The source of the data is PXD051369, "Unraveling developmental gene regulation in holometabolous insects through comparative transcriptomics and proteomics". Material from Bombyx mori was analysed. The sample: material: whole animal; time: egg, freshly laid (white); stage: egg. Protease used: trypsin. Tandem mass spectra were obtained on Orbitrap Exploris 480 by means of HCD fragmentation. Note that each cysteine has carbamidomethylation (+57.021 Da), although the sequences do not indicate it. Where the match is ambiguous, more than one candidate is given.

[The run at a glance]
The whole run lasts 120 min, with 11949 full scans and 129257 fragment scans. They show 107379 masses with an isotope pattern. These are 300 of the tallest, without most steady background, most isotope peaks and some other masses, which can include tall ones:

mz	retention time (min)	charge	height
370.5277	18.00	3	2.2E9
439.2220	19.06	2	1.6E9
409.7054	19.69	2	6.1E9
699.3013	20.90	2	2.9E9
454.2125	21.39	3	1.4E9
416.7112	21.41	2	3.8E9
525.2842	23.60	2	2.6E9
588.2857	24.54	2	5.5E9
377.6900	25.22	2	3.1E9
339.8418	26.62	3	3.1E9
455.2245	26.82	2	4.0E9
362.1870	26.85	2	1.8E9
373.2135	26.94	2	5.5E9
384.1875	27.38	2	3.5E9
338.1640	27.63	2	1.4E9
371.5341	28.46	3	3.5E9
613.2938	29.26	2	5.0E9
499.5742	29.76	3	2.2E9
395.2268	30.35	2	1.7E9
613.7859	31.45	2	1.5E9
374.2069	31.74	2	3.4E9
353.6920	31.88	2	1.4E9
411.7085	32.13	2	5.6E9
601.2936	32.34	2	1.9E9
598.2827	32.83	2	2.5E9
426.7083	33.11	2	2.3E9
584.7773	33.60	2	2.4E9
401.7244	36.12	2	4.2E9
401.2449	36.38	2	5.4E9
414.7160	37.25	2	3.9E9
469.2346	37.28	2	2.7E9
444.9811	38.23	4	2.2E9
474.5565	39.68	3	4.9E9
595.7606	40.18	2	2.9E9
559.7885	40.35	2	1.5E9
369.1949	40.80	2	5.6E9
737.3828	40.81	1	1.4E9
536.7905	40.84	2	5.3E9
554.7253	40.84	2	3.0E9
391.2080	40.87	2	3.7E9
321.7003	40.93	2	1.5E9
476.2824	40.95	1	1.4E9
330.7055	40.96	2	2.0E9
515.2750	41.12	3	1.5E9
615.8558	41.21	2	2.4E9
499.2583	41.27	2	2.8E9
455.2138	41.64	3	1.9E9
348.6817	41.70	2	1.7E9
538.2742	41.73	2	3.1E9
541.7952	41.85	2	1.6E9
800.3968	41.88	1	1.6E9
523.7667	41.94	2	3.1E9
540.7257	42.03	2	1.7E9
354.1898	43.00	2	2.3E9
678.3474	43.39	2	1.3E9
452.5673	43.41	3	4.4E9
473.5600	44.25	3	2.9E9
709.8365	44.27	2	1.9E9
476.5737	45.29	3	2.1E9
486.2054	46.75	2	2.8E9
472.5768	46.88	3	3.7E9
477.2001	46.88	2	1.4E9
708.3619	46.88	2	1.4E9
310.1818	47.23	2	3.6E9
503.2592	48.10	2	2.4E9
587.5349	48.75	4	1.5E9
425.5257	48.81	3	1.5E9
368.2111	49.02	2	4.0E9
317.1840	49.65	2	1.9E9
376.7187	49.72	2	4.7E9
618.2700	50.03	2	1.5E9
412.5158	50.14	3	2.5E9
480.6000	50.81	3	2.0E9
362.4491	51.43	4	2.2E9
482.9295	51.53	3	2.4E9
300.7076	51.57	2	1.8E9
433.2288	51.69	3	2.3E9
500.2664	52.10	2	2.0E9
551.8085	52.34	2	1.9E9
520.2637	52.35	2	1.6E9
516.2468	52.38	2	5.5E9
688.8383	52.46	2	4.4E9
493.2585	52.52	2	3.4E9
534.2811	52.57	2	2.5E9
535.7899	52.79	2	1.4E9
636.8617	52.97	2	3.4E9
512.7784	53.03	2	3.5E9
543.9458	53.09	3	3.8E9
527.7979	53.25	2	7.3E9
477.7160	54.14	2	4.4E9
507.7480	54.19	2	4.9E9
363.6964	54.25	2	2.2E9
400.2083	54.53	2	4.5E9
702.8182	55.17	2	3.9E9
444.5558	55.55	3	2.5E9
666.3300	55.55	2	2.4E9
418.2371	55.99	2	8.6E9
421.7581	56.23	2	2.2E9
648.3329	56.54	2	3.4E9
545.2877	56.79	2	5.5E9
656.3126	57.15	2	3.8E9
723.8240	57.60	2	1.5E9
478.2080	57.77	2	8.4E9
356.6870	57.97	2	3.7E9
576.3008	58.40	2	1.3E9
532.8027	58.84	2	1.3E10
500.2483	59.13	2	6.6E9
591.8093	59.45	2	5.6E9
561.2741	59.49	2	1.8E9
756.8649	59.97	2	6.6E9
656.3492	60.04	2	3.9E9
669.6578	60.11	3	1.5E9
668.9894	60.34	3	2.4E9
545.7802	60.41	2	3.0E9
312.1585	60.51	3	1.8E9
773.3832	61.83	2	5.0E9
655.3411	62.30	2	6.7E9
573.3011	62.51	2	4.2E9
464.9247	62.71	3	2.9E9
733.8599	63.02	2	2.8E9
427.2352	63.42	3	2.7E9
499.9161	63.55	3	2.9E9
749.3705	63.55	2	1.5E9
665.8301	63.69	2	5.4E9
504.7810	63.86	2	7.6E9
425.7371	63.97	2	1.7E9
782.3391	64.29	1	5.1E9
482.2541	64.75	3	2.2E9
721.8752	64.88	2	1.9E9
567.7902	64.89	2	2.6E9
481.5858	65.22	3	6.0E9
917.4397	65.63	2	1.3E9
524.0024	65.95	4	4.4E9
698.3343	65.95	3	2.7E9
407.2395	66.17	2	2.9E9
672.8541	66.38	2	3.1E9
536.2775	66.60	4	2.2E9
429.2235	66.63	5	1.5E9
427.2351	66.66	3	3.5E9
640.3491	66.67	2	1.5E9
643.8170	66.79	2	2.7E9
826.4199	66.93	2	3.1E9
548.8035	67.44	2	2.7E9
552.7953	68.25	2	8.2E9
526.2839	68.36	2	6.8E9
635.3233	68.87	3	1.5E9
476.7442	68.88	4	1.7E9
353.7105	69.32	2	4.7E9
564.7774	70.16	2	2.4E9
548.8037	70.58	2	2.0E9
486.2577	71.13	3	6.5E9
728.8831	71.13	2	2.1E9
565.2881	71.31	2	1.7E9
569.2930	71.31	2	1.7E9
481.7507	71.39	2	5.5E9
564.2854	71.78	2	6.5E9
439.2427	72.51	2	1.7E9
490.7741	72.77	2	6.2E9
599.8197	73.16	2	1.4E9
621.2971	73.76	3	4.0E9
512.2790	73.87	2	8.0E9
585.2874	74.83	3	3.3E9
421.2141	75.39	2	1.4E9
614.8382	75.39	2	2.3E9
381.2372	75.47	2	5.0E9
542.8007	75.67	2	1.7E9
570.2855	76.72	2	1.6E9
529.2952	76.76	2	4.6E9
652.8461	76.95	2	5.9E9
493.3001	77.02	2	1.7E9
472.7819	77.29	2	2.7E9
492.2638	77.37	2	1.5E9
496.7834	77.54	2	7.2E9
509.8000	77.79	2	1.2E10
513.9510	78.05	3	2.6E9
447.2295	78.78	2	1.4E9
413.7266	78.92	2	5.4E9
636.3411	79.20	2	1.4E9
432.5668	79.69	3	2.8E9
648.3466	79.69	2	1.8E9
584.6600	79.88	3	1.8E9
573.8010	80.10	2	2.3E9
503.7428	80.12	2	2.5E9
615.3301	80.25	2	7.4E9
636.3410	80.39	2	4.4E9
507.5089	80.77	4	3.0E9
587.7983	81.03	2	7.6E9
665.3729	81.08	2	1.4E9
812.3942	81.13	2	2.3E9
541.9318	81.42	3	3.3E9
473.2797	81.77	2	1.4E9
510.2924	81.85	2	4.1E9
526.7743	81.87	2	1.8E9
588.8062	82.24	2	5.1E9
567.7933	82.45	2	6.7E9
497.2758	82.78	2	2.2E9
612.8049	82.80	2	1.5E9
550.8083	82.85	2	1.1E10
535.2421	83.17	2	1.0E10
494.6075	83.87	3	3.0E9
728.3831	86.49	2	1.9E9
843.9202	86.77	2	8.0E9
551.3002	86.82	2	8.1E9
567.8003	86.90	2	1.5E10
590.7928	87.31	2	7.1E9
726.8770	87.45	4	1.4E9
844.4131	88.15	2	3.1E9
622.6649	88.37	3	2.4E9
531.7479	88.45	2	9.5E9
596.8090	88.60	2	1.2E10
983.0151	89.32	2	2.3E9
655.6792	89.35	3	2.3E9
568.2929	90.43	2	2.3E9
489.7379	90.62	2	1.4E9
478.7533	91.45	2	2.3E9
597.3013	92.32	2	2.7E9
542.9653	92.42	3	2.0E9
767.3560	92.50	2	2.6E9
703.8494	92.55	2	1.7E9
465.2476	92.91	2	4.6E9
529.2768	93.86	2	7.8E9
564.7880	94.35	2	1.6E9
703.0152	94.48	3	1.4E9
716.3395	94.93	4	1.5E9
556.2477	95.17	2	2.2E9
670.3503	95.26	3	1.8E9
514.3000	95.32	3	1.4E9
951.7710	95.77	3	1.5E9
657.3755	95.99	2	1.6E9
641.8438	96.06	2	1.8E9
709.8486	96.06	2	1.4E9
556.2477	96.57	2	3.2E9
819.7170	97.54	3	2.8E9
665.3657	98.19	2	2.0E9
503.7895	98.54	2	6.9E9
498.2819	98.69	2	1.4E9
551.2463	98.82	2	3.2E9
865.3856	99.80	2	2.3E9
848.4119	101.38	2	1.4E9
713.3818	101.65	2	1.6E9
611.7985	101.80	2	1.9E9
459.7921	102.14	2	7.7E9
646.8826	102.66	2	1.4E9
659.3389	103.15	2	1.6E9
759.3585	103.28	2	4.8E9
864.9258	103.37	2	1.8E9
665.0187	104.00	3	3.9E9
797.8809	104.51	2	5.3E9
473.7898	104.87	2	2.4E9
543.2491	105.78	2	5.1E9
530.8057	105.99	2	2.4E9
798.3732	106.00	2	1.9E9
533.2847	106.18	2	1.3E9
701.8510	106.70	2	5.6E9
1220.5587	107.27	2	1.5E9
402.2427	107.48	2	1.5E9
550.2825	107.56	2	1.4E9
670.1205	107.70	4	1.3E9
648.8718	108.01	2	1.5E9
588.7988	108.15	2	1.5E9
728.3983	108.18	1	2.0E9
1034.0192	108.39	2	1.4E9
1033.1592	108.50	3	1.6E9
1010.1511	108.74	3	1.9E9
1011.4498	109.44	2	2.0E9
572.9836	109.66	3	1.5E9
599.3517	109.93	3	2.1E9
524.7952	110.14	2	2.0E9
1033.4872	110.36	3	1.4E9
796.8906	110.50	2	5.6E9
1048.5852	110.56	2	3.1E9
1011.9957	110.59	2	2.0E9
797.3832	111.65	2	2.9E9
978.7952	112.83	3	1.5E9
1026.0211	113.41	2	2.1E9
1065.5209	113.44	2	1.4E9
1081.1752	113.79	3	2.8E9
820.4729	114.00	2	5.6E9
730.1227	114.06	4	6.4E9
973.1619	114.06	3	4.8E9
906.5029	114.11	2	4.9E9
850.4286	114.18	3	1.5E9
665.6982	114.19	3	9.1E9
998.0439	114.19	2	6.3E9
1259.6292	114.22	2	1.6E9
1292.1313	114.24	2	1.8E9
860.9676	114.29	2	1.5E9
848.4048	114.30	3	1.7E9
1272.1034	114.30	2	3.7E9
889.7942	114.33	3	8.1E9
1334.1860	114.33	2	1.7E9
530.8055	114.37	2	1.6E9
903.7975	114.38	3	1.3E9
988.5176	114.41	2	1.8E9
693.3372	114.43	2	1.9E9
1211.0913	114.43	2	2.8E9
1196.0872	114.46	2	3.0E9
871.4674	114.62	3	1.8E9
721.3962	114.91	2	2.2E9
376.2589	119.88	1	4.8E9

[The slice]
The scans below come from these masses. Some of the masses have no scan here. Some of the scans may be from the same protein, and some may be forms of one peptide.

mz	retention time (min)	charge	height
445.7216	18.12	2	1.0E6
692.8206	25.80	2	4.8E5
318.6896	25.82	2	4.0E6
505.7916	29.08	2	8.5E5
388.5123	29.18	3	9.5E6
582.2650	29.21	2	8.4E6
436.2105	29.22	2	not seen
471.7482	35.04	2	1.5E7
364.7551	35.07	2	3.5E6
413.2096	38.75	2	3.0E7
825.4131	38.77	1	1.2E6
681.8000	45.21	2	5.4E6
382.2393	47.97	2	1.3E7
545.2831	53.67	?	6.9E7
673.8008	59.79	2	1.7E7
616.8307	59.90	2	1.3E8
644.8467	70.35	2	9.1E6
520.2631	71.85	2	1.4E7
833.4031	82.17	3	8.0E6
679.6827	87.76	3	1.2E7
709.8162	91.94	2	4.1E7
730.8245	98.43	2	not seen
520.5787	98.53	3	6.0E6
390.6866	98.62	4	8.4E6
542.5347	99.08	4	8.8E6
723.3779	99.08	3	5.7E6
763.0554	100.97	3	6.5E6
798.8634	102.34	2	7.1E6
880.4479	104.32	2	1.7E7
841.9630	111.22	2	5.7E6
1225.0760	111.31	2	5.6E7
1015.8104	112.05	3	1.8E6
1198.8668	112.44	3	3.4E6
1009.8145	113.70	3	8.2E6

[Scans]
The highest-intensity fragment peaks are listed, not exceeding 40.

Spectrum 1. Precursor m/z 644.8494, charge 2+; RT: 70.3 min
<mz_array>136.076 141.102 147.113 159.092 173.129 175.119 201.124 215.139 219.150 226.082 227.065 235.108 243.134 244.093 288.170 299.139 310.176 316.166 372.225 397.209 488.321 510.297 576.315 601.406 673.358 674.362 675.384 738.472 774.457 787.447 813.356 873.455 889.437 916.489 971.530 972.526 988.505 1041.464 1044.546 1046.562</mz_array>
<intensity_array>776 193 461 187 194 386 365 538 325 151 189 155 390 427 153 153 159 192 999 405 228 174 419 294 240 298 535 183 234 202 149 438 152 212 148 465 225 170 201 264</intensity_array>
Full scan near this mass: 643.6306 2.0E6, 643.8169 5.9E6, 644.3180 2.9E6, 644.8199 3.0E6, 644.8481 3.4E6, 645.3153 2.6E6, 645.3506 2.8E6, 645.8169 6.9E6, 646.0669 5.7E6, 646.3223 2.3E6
Possible identities:
- IENGTVVGFPGAK | 99%
Protein: glutamate dehydrogenase [NAD(P)(+)] (692939, Q2F5R4)
Annotation: 147.113: y1, 372.225: y4, 576.315: y6, 675.384: y7, 774.457: y8, 1046.562: y11, 243.134: b2, 201.124: y2-NH3, 215.139: a2

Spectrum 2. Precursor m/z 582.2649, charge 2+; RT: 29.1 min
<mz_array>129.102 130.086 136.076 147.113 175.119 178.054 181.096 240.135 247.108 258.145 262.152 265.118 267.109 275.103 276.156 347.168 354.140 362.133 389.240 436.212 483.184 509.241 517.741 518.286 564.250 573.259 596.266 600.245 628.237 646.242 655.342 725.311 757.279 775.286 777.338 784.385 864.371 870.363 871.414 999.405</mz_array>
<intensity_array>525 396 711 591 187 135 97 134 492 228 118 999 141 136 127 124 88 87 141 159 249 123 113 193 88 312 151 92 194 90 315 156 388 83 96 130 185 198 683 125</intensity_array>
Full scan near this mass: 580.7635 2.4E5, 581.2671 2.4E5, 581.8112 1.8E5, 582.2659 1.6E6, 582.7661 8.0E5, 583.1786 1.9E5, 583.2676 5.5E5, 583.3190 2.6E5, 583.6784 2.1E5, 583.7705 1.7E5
Possible identities:
- EYSEHELEK | 99%
Protein: glutamate dehydrogenase [NAD(P)(+)] (692939, Q2F5R4)
Annotation: 147.113: y1, 276.156: y2, 389.240: y3, 518.286: y4, 655.342: y5, 784.385: y6, 871.414: y7, 436.212: y7²⁺, 517.741: y8²⁺, 646.242: b5, 775.286: b6, 129.102: y1-H2O, 130.086: y1-NH3, 258.145: y2-H2O, 275.103: b2-H2O, 362.133: b3-H2O, 628.237: b5-H2O, 757.279: b6-H2O, 870.363: b7-H2O, 999.405: b8-H2O, 265.118: a2, 573.259: parent-H2O²⁺, 267.109: int EH, 354.140: int SEH, 483.184: int SEHE, 136.076: Y immonium

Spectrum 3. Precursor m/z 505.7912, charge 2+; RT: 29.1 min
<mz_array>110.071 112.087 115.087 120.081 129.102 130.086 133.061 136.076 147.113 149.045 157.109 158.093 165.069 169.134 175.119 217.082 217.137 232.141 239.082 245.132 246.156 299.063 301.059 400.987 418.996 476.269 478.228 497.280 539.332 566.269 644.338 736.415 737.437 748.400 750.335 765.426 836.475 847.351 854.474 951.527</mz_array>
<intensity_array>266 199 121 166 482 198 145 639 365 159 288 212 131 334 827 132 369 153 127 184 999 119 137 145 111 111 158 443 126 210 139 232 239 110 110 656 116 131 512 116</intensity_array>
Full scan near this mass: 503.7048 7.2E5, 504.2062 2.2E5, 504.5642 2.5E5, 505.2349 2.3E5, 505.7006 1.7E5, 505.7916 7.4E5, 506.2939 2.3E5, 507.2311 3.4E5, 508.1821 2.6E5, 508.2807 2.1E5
Possible identities:
- RPLTAPEAR | 99%
Protein: Uncharacterized protein (101739044, A0A8R1WQB6)
Annotation: 175.119: y1, 246.156: y2, 644.338: y6, 854.474: y8, 539.332: b5, 765.426: b7, 157.109: y1-H2O, 158.093: y1-NH3, 748.400: b7-NH3, 497.280: parent-NH3²⁺, 112.087: R-NH3 immonium

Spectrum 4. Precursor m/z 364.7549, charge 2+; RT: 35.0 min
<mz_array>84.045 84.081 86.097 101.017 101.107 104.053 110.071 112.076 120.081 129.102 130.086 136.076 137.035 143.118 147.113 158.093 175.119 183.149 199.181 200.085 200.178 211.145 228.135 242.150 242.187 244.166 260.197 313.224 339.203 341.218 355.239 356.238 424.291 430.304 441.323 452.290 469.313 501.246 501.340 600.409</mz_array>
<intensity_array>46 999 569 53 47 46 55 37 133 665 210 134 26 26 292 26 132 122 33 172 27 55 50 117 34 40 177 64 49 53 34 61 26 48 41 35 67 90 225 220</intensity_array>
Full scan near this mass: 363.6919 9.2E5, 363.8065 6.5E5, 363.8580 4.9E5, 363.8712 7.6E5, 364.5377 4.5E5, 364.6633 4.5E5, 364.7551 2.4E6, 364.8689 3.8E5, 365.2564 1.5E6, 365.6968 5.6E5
Possible identities:
- KVAGILK | 99%
Protein: glutamate dehydrogenase [NAD(P)(+)] (692939, Q2F5R4)
Annotation: 147.113: y1, 260.197: y2, 430.304: y4, 501.340: y5, 600.409: y6, 469.313: b5, 129.102: y1-H2O, 130.086: y1-NH3, 242.187: y2-H2O, 211.145: b2-NH3, 339.203: b4-NH3, 452.290: b5-NH3, 101.107: a1, 200.178: a2, 356.238: parent-NH3²⁺, 228.135: int VAG, 242.150: int AGI, 341.218: int VAGI, 84.081: K-NH3 immonium, 86.097: L/I immonium

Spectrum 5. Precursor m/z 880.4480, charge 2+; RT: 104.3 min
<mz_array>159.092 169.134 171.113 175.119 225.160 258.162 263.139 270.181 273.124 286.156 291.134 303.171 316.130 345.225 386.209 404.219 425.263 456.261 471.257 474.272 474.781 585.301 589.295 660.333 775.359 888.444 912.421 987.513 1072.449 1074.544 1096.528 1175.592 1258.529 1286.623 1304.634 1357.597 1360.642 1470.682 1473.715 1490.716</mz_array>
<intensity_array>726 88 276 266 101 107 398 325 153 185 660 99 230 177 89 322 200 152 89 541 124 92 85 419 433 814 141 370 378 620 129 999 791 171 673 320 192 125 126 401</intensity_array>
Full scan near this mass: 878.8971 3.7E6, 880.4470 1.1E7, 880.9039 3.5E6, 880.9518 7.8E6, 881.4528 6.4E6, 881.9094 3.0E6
Possible identities:
- GLVWETSVLDADEGIR | 99%
Protein: Citrate synthase (101737646, A0A8R1WJA5)
Annotation: 175.119: y1, 345.225: y3, 474.272: y4, 589.295: y5, 660.333: y6, 775.359: y7, 888.444: y8, 987.513: y9, 1074.544: y10, 1175.592: y11, 1304.634: y12, 1490.716: y13, 171.113: b2, 270.181: b3, 456.261: b4, 585.301: b5, 1286.623: b12, 258.162: int VW-CO, 286.156: int VW, 316.130: int WE, 159.092: W immonium

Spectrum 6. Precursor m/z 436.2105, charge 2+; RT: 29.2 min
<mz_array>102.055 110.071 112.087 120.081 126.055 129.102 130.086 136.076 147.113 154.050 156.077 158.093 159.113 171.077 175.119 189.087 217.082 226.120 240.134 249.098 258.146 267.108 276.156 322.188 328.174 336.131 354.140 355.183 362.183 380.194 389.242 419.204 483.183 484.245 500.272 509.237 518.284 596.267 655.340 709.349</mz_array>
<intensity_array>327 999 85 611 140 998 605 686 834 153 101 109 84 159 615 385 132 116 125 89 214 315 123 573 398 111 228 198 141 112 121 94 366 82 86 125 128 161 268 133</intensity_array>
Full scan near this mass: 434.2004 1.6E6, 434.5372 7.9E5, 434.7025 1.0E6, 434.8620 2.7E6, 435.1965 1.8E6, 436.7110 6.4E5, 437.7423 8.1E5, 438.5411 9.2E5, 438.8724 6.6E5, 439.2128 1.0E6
Compared with scan 2, the neutral mass is about 292.11 Da lighter. Recurring here: that scan's y1, y2, y3, y4 and y5. Shifted by that mass: that scan's b5 to 354.140 (b3 here), b6 to 483.183 (b4 here).
Possible identities:
- SEHELEK | 99%
Protein: glutamate dehydrogenase [NAD(P)(+)] (692939, Q2F5R4)
Annotation: 147.113: y1, 276.156: y2, 389.242: y3, 518.284: y4, 655.340: y5, 328.174: y5²⁺, 217.082: b2, 354.140: b3, 483.183: b4, 596.267: b5, 129.102: y1-H2O, 130.086: y1-NH3, 258.146: y2-H2O, 500.272: y4-H2O, 336.131: b3-H2O, 189.087: a2, 249.098: int EH-H2O, 267.108: int EH, 362.183: int HEL-H2O, 380.194: int HEL, 509.237: int EHEL, 102.055: E immonium, 110.071: H immonium

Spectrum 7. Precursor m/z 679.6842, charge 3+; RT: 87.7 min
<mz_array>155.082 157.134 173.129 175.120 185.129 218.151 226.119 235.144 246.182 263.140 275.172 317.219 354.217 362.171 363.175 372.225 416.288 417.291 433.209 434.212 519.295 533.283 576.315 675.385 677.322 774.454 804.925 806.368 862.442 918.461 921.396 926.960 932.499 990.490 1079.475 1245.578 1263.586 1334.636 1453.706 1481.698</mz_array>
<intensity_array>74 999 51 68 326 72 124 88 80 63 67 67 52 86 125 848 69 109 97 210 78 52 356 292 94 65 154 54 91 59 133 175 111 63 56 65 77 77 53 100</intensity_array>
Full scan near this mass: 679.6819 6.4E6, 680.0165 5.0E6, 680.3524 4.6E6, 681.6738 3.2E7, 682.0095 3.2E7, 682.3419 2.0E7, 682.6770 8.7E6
Against scan 1, the neutral mass is about 748.35 Da heavier. Recurring here: scan 1's y4, y6, y7 and y8.
Possible identities:
- ALEDYRIEN(deam)GTVVGFPGAK | 95%
Protein: glutamate dehydrogenase [NAD(P)(+)] (692939, Q2F5R4)
Annotation: 218.151: y2, 275.172: y3, 372.225: y4, 519.295: y5, 576.315: y6, 675.385: y7, 774.454: y8, 804.925: y15²⁺, 862.442: y16²⁺, 926.960: y17²⁺, 185.129: b2, 990.490: b8, 1263.586: b11, 354.217: y4-H2O, 1245.578: b11-H2O, 157.134: a2, 155.082: int PG, 226.119: int PGA

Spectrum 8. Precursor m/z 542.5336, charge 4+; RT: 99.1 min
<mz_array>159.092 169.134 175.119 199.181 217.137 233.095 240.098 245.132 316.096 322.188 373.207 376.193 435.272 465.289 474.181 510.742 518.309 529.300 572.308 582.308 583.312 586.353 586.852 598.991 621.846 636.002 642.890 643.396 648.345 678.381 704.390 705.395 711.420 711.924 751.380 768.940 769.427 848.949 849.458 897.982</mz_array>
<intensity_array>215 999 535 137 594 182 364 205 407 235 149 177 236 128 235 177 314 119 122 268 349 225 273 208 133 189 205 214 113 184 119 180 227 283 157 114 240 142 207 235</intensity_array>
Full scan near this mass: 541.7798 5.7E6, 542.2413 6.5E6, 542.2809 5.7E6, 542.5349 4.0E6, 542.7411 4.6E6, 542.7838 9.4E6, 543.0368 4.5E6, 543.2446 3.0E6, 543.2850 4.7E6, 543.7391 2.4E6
Possible identities:
- LMEPCDHILEIQFPLRR | 99%
Protein: glutamate dehydrogenase [NAD(P)(+)] (692939, Q2F5R4)
Annotation: 175.119: y1, 465.289: y7²⁺, 586.353: y9²⁺, 642.890: y10²⁺, 711.420: y11²⁺, 768.940: y12²⁺, 848.949: y13²⁺, 245.132: b2, 217.137: a2, 586.852: y9²⁺ iso1, 643.396: y10²⁺ iso1, 711.924: y11²⁺ iso1, 849.458: y13²⁺ iso1

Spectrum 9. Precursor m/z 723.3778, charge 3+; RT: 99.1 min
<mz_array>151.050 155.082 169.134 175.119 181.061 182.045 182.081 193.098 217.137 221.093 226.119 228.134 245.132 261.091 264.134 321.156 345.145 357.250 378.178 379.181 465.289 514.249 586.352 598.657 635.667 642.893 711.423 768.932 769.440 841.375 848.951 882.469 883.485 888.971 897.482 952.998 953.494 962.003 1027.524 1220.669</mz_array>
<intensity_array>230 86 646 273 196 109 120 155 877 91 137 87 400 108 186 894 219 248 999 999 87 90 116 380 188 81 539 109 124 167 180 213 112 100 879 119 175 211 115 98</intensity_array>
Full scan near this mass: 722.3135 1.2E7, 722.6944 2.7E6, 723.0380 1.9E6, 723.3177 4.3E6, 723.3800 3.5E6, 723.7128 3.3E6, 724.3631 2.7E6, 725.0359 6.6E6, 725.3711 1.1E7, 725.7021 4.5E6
Possible identities:
- LMEPCDHILEIQFPLRR selected as M+1 | 99%
Protein: glutamate dehydrogenase [NAD(P)(+)] (692939, Q2F5R4)
Annotation: 175.119: y1, 465.289: y7²⁺, 586.352: y9²⁺, 642.893: y10²⁺, 711.423: y11²⁺, 768.932: y12²⁺, 848.951: y13²⁺, 897.482: y14²⁺, 598.657: y14³⁺, 962.003: y15²⁺, 1027.524: y16²⁺, 245.132: b2, 888.971: y14-NH3²⁺, 952.998: y15-H2O²⁺, 953.494: y15-NH3²⁺, 217.137: a2, 769.440: y12²⁺ iso1

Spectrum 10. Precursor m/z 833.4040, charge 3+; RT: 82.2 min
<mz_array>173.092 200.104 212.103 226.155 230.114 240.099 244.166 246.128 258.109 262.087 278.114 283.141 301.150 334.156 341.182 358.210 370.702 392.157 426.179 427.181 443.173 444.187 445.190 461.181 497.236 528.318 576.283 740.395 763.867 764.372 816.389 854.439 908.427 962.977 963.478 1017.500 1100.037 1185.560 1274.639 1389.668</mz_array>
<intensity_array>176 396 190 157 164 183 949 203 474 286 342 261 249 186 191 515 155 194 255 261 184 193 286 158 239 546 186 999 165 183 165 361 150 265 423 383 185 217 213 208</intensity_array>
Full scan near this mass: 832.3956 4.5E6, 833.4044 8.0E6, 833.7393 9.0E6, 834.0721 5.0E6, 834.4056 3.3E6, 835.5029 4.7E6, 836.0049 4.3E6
Possible identities:
- AGATCIGVIEHDGSIYNPDGINPK | 99%
Protein: glutamate dehydrogenase [NAD(P)(+)] (692939, Q2F5R4)
Annotation: 244.166: y2, 358.210: y3, 528.318: y5, 740.395: y7, 370.702: y7²⁺, 854.439: y8, 1017.500: y9, 1274.639: y12, 1389.668: y13, 763.867: y14²⁺, 962.977: y18²⁺, 200.104: b3, 301.150: b4, 461.181: b5, 226.155: y2-H2O, 341.182: y3-NH3, 283.141: b4-H2O, 443.173: b5-H2O, 173.092: int AT, 212.103: int NP, 230.114: int GAT, 262.087: int TC, 278.114: int YN, 497.236: int PDGIN, 764.372: y14²⁺ iso1, 963.478: y18²⁺ iso1

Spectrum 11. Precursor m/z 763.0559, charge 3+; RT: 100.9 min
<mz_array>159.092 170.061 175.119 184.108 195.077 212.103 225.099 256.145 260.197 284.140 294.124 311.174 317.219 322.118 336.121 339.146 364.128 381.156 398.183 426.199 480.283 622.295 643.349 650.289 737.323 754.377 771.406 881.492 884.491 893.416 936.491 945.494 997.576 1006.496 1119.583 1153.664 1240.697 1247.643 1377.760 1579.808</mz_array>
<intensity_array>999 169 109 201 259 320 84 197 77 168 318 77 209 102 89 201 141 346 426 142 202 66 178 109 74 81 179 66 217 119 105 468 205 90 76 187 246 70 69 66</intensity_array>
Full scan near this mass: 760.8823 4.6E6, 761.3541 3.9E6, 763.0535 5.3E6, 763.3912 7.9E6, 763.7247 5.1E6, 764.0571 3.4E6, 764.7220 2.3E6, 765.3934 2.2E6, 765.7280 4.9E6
Possible identities:
- NPWPNVDSHSGVLLQYYGLK | 99%
Protein: Citrate synthase (101737646, A0A8R1WJA5)
Annotation: 260.197: y2, 317.219: y3, 480.283: y4, 643.349: y5, 771.406: y6, 884.491: y7, 997.576: y8, 1153.664: y10, 1240.697: y11, 1377.760: y12, 1579.808: y14, 945.494: y17²⁺, 212.103: b2, 398.183: b3, 754.377: y6-NH3, 936.491: y17-H2O²⁺, 195.077: b2-NH3, 381.156: b3-NH3, 184.108: a2, 225.099: int SH, 256.145: int PW-CO, 284.140: int PW, 311.174: int PNV, 426.199: int PNVD, 650.289: int PNVDSH, 159.092: W immonium

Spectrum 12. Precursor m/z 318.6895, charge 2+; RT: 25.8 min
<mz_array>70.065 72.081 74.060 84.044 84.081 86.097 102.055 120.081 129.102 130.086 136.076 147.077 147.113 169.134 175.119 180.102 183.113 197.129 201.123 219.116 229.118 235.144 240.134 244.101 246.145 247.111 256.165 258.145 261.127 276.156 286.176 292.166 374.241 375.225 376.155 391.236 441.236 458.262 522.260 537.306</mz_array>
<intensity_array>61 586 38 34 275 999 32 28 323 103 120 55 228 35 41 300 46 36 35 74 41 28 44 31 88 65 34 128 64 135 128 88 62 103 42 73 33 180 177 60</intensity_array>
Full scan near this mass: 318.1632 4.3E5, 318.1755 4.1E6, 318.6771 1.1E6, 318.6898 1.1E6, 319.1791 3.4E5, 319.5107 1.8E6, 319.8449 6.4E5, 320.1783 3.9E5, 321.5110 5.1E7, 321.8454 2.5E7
Possible identities: no peptide assigned

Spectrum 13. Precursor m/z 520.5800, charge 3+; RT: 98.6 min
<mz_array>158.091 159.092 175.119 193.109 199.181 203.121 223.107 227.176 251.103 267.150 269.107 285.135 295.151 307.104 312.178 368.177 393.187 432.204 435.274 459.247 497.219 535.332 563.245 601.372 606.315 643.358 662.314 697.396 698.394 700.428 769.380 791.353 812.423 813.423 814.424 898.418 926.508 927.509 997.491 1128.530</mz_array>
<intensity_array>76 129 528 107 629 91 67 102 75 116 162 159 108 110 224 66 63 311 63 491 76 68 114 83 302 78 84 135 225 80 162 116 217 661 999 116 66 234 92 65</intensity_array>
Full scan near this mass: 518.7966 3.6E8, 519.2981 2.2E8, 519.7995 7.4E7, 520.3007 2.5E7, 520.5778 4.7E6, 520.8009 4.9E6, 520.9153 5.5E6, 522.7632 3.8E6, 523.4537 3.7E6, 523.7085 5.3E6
Possible identities:
- FFHMVEYFFHR | 98%
Protein: glutamate dehydrogenase [NAD(P)(+)] (692939, Q2F5R4)
Annotation: 175.119: y1, 312.178: y2, 459.247: y3, 606.315: y4, 769.380: y5, 898.418: y6, 997.491: y7, 1128.530: y8, 432.204: b3, 563.245: b4, 662.314: b5, 791.353: b6, 158.091: y1-NH3, 295.151: y2-NH3, 267.150: a2, 368.177: int HMV, 497.219: int HMVE

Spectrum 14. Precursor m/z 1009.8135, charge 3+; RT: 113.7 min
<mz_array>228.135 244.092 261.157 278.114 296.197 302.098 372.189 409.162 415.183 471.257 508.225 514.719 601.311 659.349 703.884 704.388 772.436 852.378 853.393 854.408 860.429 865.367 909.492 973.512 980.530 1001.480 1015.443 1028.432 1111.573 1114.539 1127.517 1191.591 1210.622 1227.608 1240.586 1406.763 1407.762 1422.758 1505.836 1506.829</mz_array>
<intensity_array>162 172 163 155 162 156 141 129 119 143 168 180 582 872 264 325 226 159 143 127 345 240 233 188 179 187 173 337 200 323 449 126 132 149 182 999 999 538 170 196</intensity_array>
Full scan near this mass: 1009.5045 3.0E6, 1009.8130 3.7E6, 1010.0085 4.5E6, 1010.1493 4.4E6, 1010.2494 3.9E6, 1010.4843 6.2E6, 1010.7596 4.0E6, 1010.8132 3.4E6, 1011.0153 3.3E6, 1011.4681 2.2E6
Possible identities:
- GVFHGLENFINEANYMSMIGTTPGWGGK | 90%
Protein: glutamate dehydrogenase [NAD(P)(+)] (692939, Q2F5R4)
Annotation: 261.157: y3, 601.311: y6, 860.429: y9, 973.512: y10, 1191.591: y12, 854.408: b8, 1001.480: b9, 853.393: b15²⁺, 1210.622: b11-H2O

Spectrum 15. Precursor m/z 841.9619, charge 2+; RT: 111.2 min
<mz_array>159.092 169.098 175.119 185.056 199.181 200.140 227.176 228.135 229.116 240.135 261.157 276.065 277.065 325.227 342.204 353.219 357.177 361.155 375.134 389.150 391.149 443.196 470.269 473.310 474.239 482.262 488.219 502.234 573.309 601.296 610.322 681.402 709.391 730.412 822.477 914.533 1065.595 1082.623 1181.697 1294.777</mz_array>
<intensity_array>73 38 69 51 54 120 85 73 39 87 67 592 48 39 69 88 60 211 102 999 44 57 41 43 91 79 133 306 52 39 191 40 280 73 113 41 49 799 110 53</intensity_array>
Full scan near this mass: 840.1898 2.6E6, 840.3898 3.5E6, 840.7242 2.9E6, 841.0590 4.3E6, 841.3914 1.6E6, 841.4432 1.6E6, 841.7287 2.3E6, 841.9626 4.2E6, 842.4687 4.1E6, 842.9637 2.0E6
Possible identities:
- CDILVPAAIEQVINK | 99%
Protein: glutamate dehydrogenase [NAD(P)(+)] (692939, Q2F5R4)
Annotation: 261.157: y2, 473.310: y4, 730.412: y6, 914.533: y8, 1082.623: y10, 1181.697: y11, 1294.777: y12, 276.065: b2, 389.150: b3, 502.234: b4, 1065.595: y10-NH3, 361.155: a3, 474.239: a4, 169.098: int PA, 199.181: int IL-CO, 200.140: int QV-CO, 227.176: int IL, 228.135: int QV, 240.135: int PAA, 342.204: int DIL, 353.219: int PAAI, 357.177: int EQV, 482.262: int PAAIE, 610.322: int PAAIEQ

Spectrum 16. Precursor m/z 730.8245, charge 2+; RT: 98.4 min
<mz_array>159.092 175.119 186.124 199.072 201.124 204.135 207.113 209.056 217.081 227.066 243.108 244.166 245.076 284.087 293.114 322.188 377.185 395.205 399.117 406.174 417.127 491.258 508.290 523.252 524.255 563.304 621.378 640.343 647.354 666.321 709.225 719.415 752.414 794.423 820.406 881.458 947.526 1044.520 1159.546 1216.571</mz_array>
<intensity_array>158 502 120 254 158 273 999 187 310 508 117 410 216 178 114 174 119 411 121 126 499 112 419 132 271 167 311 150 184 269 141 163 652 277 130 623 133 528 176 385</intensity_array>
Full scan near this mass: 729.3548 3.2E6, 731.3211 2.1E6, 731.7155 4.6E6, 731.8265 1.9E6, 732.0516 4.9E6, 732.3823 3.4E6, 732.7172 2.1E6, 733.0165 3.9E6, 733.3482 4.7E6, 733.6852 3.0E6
Possible identities:
- (ac)-DSGDYEMILGYR | 85%
Protein: glutamate dehydrogenase [NAD(P)(+)] (692939, Q2F5R4)
Annotation: 175.119: y1, 395.205: y3, 508.290: y4, 621.378: y5, 752.414: y6, 881.458: y7, 1044.520: y8, 1159.546: y9, 1216.571: y10, 245.076: b2, 417.127: b4, 491.258: y4-NH3, 227.066: b2-H2O, 284.087: b3-H2O, 399.117: b4-H2O, 217.081: a2, 293.114: int YE

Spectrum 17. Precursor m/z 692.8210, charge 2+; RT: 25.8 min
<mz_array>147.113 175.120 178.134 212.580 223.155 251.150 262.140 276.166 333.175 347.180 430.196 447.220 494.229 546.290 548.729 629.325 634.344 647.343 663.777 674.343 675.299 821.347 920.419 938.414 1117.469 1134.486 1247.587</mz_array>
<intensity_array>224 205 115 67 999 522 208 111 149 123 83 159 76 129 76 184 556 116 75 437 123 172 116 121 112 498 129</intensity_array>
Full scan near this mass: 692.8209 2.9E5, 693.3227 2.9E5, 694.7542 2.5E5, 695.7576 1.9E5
Possible identities:
- HINEDETVNADK | 99%
Protein: Uncharacterized protein (101739044, A0A8R1WQB6)
Annotation: 147.113: y1, 262.140: y2, 333.175: y3, 447.220: y4, 546.290: y5, 647.343: y6, 1134.486: y10, 1247.587: y11, 251.150: b2, 494.229: b4, 938.414: b8, 430.196: y4-NH3, 629.325: y6-H2O, 1117.469: y10-NH3, 347.180: b3-H2O, 821.347: b7-H2O, 920.419: b8-H2O, 223.155: a2

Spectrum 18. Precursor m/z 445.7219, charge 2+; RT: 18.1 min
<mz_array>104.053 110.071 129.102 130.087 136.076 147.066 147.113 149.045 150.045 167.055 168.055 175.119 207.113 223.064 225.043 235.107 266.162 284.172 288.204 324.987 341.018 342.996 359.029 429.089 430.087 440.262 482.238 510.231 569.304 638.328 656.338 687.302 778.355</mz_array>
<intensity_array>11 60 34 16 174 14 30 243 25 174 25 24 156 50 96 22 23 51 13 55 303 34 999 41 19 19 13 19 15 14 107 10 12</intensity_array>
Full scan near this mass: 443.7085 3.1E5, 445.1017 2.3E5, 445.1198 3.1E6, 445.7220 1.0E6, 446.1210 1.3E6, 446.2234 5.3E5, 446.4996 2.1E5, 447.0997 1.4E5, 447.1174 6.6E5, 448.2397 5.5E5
Possible identities:
- AYSEGVHK | 99%
Protein: Citrate synthase (101737646, A0A8R1WJA5)
Annotation: 147.113: y1, 284.172: y2, 440.262: y4, 569.304: y5, 656.338: y6, 235.107: b2, 129.102: y1-H2O, 130.087: y1-NH3, 266.162: y2-H2O, 638.328: y6-H2O, 207.113: a2, 110.071: H immonium, 136.076: Y immonium

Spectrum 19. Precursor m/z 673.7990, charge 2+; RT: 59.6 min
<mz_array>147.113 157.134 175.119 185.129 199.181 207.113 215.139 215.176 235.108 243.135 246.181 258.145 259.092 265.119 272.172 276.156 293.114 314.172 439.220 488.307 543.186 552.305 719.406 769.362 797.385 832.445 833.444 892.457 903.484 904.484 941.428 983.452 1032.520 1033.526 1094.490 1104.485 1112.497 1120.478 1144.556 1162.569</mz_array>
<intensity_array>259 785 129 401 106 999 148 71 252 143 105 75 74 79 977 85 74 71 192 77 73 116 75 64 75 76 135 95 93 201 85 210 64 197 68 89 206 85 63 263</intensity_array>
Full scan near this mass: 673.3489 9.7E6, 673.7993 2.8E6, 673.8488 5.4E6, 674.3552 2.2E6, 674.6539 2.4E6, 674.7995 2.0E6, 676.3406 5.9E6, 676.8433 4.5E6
Possible identities:
- AYEGENMLYEK | 99%
Protein: glutamate dehydrogenase [NAD(P)(+)] (692939, Q2F5R4)
Annotation: 147.113: y1, 276.156: y2, 439.220: y3, 552.305: y4, 797.385: y6, 983.452: y8, 1112.497: y9, 235.108: b2, 258.145: y2-H2O, 1094.490: y9-H2O, 207.113: a2
Probable second peptide in the scan: ALEEANTELEVK [z=2] - 185.129: b2, 246.181: y2, 314.172: b3, 488.307: y4, 832.445: y7, 903.484: y8, 1032.520: y9

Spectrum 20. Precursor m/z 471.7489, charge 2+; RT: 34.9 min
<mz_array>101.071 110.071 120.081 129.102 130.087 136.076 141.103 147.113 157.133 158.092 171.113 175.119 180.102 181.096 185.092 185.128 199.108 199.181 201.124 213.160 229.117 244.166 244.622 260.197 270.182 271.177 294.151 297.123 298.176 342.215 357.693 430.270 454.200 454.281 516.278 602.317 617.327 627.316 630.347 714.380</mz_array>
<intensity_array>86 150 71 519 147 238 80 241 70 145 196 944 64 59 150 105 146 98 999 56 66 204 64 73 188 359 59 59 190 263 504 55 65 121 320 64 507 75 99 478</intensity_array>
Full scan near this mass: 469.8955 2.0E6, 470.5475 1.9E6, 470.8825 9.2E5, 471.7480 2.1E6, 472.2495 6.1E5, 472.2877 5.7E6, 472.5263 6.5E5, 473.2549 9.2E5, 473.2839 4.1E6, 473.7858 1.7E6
Possible identities:
- DIPTSANPK | 98%
Protein: glutamate dehydrogenase [NAD(P)(+)] (692939, Q2F5R4)
Annotation: 147.113: y1, 244.166: y2, 516.278: y5, 617.327: y6, 714.380: y7, 357.693: y7²⁺, 229.117: b2, 129.102: y1-H2O, 130.087: y1-NH3, 201.124: a2, 298.176: a3, 171.113: int PT-CO, 181.096: int PT-H2O, 199.108: int PT

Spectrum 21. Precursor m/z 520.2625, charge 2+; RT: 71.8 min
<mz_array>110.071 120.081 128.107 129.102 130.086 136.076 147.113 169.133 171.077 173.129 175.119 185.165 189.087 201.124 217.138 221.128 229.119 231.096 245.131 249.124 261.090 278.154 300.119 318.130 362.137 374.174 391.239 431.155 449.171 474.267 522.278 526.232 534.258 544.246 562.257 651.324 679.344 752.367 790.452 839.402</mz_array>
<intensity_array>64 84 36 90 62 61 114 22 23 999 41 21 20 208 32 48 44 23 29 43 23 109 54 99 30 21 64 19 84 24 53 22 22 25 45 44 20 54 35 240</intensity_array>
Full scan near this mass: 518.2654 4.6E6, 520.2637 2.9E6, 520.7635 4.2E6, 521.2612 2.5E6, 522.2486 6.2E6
Possible identities:
- SLSTEMLMK | 99%
Protein: Citrate synthase (101737646, A0A8R1WJA5)
Annotation: 147.113: y1, 278.154: y2, 391.239: y3, 522.278: y4, 651.324: y5, 752.367: y6, 839.402: y7, 201.124: b2, 129.102: y1-H2O, 130.086: y1-NH3, 173.129: a2, 171.077: int ST-H2O, 189.087: int ST, 217.138: int ML-CO, 231.096: int TE, 245.131: int ML, 261.090: int EM, 300.119: int STE-H2O, 318.130: int STE, 362.137: int TEM, 374.174: int EML, 449.171: int STEM

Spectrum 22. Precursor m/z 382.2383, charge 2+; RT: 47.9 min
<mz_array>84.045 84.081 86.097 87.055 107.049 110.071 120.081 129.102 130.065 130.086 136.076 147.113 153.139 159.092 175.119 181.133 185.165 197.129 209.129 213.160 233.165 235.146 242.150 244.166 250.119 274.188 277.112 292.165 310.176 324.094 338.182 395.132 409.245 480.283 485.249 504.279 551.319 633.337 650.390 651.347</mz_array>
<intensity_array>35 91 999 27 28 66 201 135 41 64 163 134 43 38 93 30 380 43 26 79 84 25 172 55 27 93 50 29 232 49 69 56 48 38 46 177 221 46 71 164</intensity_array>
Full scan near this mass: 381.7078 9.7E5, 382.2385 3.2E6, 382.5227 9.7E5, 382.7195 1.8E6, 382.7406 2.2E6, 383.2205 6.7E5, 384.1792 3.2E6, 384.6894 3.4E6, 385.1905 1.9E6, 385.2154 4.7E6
Possible identities:
- LVAAVYK | 99%
Protein: Citrate synthase (101737646, A0A8R1WJA5)
Annotation: 147.113: y1, 310.176: y2, 409.245: y3, 480.283: y4, 551.319: y5, 650.390: y6, 213.160: b2, 129.102: y1-H2O, 130.086: y1-NH3, 292.165: y2-H2O, 185.165: a2, 242.150: int VAA, 84.081: K-NH3 immonium, 86.097: L/I immonium, 136.076: Y immonium

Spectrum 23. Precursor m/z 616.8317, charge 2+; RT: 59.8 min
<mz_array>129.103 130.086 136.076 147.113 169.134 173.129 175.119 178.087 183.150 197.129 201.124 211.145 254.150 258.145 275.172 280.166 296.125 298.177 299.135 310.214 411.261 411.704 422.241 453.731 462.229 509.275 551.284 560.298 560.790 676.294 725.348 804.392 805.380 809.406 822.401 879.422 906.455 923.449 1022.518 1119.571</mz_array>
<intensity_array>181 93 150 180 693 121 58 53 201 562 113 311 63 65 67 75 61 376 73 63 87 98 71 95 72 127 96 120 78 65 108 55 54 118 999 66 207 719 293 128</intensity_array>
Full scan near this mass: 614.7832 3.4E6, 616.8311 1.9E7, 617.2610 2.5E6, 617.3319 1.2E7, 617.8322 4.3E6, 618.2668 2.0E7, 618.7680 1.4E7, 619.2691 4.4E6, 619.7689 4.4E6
Possible identities:
- IPVTPSESFQK | 99%
Protein: glutamate dehydrogenase [NAD(P)(+)] (692939, Q2F5R4)
Annotation: 147.113: y1, 275.172: y2, 422.241: y3, 509.275: y4, 725.348: y6, 822.401: y7, 411.704: y7²⁺, 923.449: y8, 462.229: y8²⁺, 1022.518: y9, 1119.571: y10, 211.145: b2, 310.214: b3, 411.261: b4, 129.103: y1-H2O, 130.086: y1-NH3, 258.145: y2-NH3, 804.392: y7-H2O, 805.380: y7-NH3, 551.284: y10-H2O²⁺, 183.150: a2, 169.134: int PV-CO, 173.129: int VT-CO, 197.129: int PV, 201.124: int VT, 280.166: int PVT-H2O, 298.177: int PVT, 676.294: int PSESFQ

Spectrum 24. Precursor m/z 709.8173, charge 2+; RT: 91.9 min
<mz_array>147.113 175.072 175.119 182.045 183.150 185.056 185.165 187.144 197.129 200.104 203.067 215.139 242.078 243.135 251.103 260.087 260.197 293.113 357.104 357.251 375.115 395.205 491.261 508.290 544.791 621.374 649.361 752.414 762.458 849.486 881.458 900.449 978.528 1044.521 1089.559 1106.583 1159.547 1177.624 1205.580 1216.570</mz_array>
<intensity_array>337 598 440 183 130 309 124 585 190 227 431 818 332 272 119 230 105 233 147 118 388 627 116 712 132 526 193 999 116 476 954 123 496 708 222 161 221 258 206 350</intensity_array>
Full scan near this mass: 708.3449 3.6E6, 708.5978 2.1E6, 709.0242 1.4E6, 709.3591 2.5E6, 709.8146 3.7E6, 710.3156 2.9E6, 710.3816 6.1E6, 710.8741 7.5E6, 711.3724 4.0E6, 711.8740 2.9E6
Against scan 16, this peptide measures about 42.01 Da lighter. The peaks in common include scan 16's y3, y4, y5, y6, y7, y8, y9 and y10. Shifted by that mass: that scan's b2 to 203.067, b4 to 375.115.
Possible identities:
- DSGDYEMILGYR | 99%
Protein: glutamate dehydrogenase [NAD(P)(+)] (692939, Q2F5R4)
Annotation: 175.119: y1, 395.205: y3, 508.290: y4, 621.374: y5, 752.414: y6, 881.458: y7, 1044.521: y8, 1159.547: y9, 1216.570: y10, 203.067: b2, 260.087: b3, 375.115: b4, 491.261: y4-NH3, 185.056: b2-H2O, 242.078: b3-H2O, 357.104: b4-H2O, 175.072: a2, 293.113: int YE

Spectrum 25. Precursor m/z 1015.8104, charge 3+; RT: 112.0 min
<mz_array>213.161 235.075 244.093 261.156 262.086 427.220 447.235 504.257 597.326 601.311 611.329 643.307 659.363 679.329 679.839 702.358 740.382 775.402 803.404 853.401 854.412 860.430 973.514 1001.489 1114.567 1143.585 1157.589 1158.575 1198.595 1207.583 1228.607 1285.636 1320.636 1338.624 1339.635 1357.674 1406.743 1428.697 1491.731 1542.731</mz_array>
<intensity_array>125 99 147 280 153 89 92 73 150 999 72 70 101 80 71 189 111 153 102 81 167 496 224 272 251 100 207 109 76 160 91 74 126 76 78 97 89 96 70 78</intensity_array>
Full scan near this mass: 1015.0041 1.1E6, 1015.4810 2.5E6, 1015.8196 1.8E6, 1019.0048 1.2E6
Possible identities:
- GVFHGLENFINEANYMSM(ox)IGTTPGWGGK selected as M+2 | 98%
Protein: glutamate dehydrogenase [NAD(P)(+)] (692939, Q2F5R4)
Annotation: 261.156: y3, 447.235: y4, 504.257: y5, 601.311: y6, 702.358: y7, 803.404: y8, 860.430: y9, 973.514: y10, 1207.583: y12, 1338.624: y13, 611.329: b6, 740.382: b7, 854.412: b8, 1001.489: b9, 1114.567: b10, 1228.607: b11, 1357.674: b12, 679.329: b12²⁺, 1428.697: b13, 1542.731: b14, 853.401: b15²⁺, 1143.585: y12-CH4SO, 1339.635: b12-H2O, 235.075: int SM(ox), 244.093: int EN

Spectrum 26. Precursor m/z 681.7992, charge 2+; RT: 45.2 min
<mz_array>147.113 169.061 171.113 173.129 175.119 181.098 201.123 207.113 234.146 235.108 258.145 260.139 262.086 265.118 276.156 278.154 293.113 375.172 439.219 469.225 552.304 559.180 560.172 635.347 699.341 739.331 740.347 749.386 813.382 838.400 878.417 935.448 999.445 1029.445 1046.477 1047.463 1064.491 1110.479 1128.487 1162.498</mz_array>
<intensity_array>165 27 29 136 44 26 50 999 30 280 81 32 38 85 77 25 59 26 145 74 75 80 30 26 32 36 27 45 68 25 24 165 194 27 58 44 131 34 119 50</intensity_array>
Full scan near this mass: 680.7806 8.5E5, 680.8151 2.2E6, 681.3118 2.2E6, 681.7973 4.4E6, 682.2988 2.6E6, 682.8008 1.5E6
Compared with scan 19, the neutral mass is about 16.00 Da heavier. The peaks in common include scan 19's b2, y1, y2, y3 and y4. Shifted by that mass: that scan's y6 to 813.382, y8 to 999.445, y9 to 1128.487.
Possible identities:
- AYEGENM(ox)LYEK | 99%
Protein: glutamate dehydrogenase [NAD(P)(+)] (692939, Q2F5R4)
Annotation: 147.113: y1, 276.156: y2, 439.219: y3, 552.304: y4, 699.341: y5, 813.382: y6, 999.445: y8, 1128.487: y9, 235.108: b2, 258.145: y2-H2O, 749.386: y6-CH4SO, 935.448: y8-CH4SO, 1064.491: y9-CH4SO, 1110.479: y9-H2O, 207.113: a2, 262.086: int NM(ox), 265.118: int YE-CO, 293.113: int YE, 375.172: int NM(ox)L

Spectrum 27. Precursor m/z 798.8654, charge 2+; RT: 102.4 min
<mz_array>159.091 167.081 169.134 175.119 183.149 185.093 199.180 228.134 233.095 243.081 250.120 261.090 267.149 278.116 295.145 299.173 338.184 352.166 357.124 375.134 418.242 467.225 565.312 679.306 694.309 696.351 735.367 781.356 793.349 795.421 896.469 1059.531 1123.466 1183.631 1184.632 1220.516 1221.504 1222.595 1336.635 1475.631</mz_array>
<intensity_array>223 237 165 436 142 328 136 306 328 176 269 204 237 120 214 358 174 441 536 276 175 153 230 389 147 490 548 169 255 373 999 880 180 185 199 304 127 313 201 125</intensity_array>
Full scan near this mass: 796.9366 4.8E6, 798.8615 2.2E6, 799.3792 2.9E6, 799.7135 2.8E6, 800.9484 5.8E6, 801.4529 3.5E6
Possible identities:
- EMNYYTVMFGVSR | 99%
Protein: Citrate synthase (101737646, A0A8R1WJA5)
Annotation: 175.119: y1, 418.242: y4, 565.312: y5, 696.351: y6, 795.421: y7, 896.469: y8, 1059.531: y9, 1222.595: y10, 1336.635: y11, 261.090: b2, 375.134: b3, 243.081: b2-H2O, 357.124: b3-H2O, 233.095: a2, 250.120: int NY-CO, 278.116: int NY
Probable second peptide in the scan: FFGLPVGTTPASPSNENPDEYR [z=3] - 295.145: b2, 338.184: y2, 352.166: b3, 467.225: y3, 679.306: y5, 793.349: y6, 1123.466: y9, 1220.516: y10

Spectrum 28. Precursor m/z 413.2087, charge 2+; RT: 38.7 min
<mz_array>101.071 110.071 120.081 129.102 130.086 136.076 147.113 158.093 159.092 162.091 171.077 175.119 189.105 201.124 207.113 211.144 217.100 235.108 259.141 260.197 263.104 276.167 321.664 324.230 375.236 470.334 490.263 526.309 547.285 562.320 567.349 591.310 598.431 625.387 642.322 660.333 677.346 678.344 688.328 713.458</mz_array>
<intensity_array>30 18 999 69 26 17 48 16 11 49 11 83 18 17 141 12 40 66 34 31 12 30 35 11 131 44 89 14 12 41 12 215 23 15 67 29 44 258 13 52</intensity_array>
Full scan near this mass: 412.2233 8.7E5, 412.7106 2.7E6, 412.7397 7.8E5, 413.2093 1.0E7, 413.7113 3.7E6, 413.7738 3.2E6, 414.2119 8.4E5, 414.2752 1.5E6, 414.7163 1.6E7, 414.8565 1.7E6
Possible identities:
- FSTDVTR | 99%
Protein: glutamate dehydrogenase [NAD(P)(+)] (692939, Q2F5R4)
Annotation: 175.119: y1, 276.167: y2, 375.236: y3, 490.263: y4, 591.310: y5, 678.344: y6, 235.108: b2, 158.093: y1-NH3, 259.141: y2-NH3, 660.333: y6-H2O, 217.100: b2-H2O, 207.113: a2, 201.124: int VT, 120.081: F immonium
Probable second peptide in the scan: IDKPILK [z=2] - 147.113: y1, 260.197: y2, 470.334: y4, 567.349: b5, 598.431: y5, 713.458: y6

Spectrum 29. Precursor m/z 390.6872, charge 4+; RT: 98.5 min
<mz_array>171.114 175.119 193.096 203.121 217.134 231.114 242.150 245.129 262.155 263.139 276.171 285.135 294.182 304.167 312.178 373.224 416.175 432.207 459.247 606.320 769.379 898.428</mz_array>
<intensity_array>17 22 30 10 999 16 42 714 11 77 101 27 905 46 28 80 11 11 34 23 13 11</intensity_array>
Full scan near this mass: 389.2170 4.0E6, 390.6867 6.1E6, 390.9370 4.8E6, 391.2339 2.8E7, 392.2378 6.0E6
The same neutral mass as scan 13, in a different charge state and at about the same time. Shared peaks include that scan's b3, y1, y2, y3, y4, y5 and y6.
Possible identities:
- FFHMVEYFFHR | 90%
Protein: glutamate dehydrogenase [NAD(P)(+)] (692939, Q2F5R4)
Annotation: 175.119: y1, 312.178: y2, 459.247: y3, 606.320: y4, 769.379: y5, 898.428: y6, 432.207: b3

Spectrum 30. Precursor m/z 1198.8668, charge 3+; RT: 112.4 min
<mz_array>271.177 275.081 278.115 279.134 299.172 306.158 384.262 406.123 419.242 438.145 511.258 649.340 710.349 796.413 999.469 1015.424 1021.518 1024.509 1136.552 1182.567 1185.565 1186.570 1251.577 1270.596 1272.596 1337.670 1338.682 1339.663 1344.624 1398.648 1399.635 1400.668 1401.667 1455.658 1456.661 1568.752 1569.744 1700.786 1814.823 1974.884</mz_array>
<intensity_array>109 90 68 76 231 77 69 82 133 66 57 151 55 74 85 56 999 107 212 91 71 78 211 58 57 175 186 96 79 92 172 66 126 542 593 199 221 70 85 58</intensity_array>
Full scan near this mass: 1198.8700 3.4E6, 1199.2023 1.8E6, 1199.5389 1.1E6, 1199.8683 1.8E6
Possible identities:
- GIGAIDDNKDWSANYCNMLGFDDPQFTELMR selected as M+1 | 75%
- GIGAIDDNKDWSANYCN(deam)MLGFDDPQFTELMR | 15%
Protein: Citrate synthase (101737646, A0A8R1WJA5)
Annotation (top candidate): 306.158: y2, 419.242: y3, 649.340: y5, 796.413: y6, 1021.518: y8, 511.258: y8²⁺, 1136.552: y9, 1251.577: y10, 1398.648: y11, 1455.658: y12, 1568.752: y13, 299.172: b4, 999.469: b10, 1185.565: b11, 1272.596: b12, 271.177: a4, 275.081: int CN, 278.115: int NY, 406.123: int CNM, 438.145: int NYC, 1186.570: b11 iso1, 1456.661: y12 iso1, 1569.744: y13 iso1

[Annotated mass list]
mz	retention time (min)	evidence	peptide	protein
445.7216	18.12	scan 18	AYSEGVHK	Citrate synthase (A0A8R1WJA5)
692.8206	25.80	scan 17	HINEDETVNADK	Uncharacterized protein (A0A8R1WQB6)
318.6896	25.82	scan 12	not assigned	-
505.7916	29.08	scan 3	RPLTAPEAR	Uncharacterized protein (A0A8R1WQB6)
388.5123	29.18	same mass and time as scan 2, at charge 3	EYSEHELEK	glutamate dehydrogenase [NAD(P)(+)] (Q2F5R4)
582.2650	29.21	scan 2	EYSEHELEK	glutamate dehydrogenase [NAD(P)(+)] (Q2F5R4)
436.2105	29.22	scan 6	SEHELEK	glutamate dehydrogenase [NAD(P)(+)] (Q2F5R4)
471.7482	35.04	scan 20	DIPTSANPK	glutamate dehydrogenase [NAD(P)(+)] (Q2F5R4)
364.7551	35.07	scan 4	KVAGILK	glutamate dehydrogenase [NAD(P)(+)] (Q2F5R4)
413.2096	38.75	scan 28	FSTDVTR	glutamate dehydrogenase [NAD(P)(+)] (Q2F5R4)
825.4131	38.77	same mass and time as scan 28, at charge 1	FSTDVTR	glutamate dehydrogenase [NAD(P)(+)] (Q2F5R4)
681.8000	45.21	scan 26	AYEGENM(ox)LYEK	glutamate dehydrogenase [NAD(P)(+)] (Q2F5R4)
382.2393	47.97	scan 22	LVAAVYK	Citrate synthase (A0A8R1WJA5)
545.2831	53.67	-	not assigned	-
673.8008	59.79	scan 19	AYEGENMLYEK	glutamate dehydrogenase [NAD(P)(+)] (Q2F5R4)
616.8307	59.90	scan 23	IPVTPSESFQK	glutamate dehydrogenase [NAD(P)(+)] (Q2F5R4)
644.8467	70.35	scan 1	IENGTVVGFPGAK	glutamate dehydrogenase [NAD(P)(+)] (Q2F5R4)
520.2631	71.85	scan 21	SLSTEMLMK	Citrate synthase (A0A8R1WJA5)
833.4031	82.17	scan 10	AGATCIGVIEHDGSIYNPDGINPK	glutamate dehydrogenase [NAD(P)(+)] (Q2F5R4)
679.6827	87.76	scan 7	ALEDYRIEN(deam)GTVVGFPGAK	glutamate dehydrogenase [NAD(P)(+)] (Q2F5R4)
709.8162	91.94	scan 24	DSGDYEMILGYR	glutamate dehydrogenase [NAD(P)(+)] (Q2F5R4)
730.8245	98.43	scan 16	(ac)-DSGDYEMILGYR	glutamate dehydrogenase [NAD(P)(+)] (Q2F5R4)
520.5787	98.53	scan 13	FFHMVEYFFHR	glutamate dehydrogenase [NAD(P)(+)] (Q2F5R4)
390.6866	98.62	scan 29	FFHMVEYFFHR	glutamate dehydrogenase [NAD(P)(+)] (Q2F5R4)
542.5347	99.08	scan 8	LMEPCDHILEIQFPLRR	glutamate dehydrogenase [NAD(P)(+)] (Q2F5R4)
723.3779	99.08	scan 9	LMEPCDHILEIQFPLRR selected as M+1	glutamate dehydrogenase [NAD(P)(+)] (Q2F5R4)
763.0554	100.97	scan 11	NPWPNVDSHSGVLLQYYGLK	Citrate synthase (A0A8R1WJA5)
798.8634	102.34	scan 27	EMNYYTVMFGVSR	Citrate synthase (A0A8R1WJA5)
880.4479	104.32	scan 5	GLVWETSVLDADEGIR	Citrate synthase (A0A8R1WJA5)
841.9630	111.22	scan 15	CDILVPAAIEQVINK	glutamate dehydrogenase [NAD(P)(+)] (Q2F5R4)
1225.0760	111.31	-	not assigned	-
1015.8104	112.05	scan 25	GVFHGLENFINEANYMSM(ox)IGTTPGWGGK selected as M+2	glutamate dehydrogenase [NAD(P)(+)] (Q2F5R4)
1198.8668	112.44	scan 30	GIGAIDDNKDWSANYCNMLGFDDPQFTELMR selected as M+1 (uncertain)	Citrate synthase (A0A8R1WJA5)
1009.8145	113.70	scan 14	GVFHGLENFINEANYMSMIGTTPGWGGK	glutamate dehydrogenase [NAD(P)(+)] (Q2F5R4)

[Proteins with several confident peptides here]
- Scans 1, 2, 4, 6, 7, 8, 9, 10, 13, 14, 15, 16, 19, 20, 23, 24, 25, 26, 28 and 29: 15 peptides of glutamate dehydrogenase [NAD(P)(+)] (692939, Q2F5R4). These scans cover residues 53-72, 97-132, 148-154, 188-196, 271-298, 319-387 and 482-492 of its 554 residues.
- Scans 3 and 17: 2 peptides of Uncharacterized protein (101739044, A0A8R1WQB6). These scans cover residues 85-93 and 291-302 of its 622 residues.
- Scans 5, 11, 18, 21, 22, 27 and 30: 7 peptides of Citrate synthase (101737646, A0A8R1WJA5). These scans cover residues 79-94, 186-193, 228-258, 378-384, 398-430 and 453-461 of its 465 residues.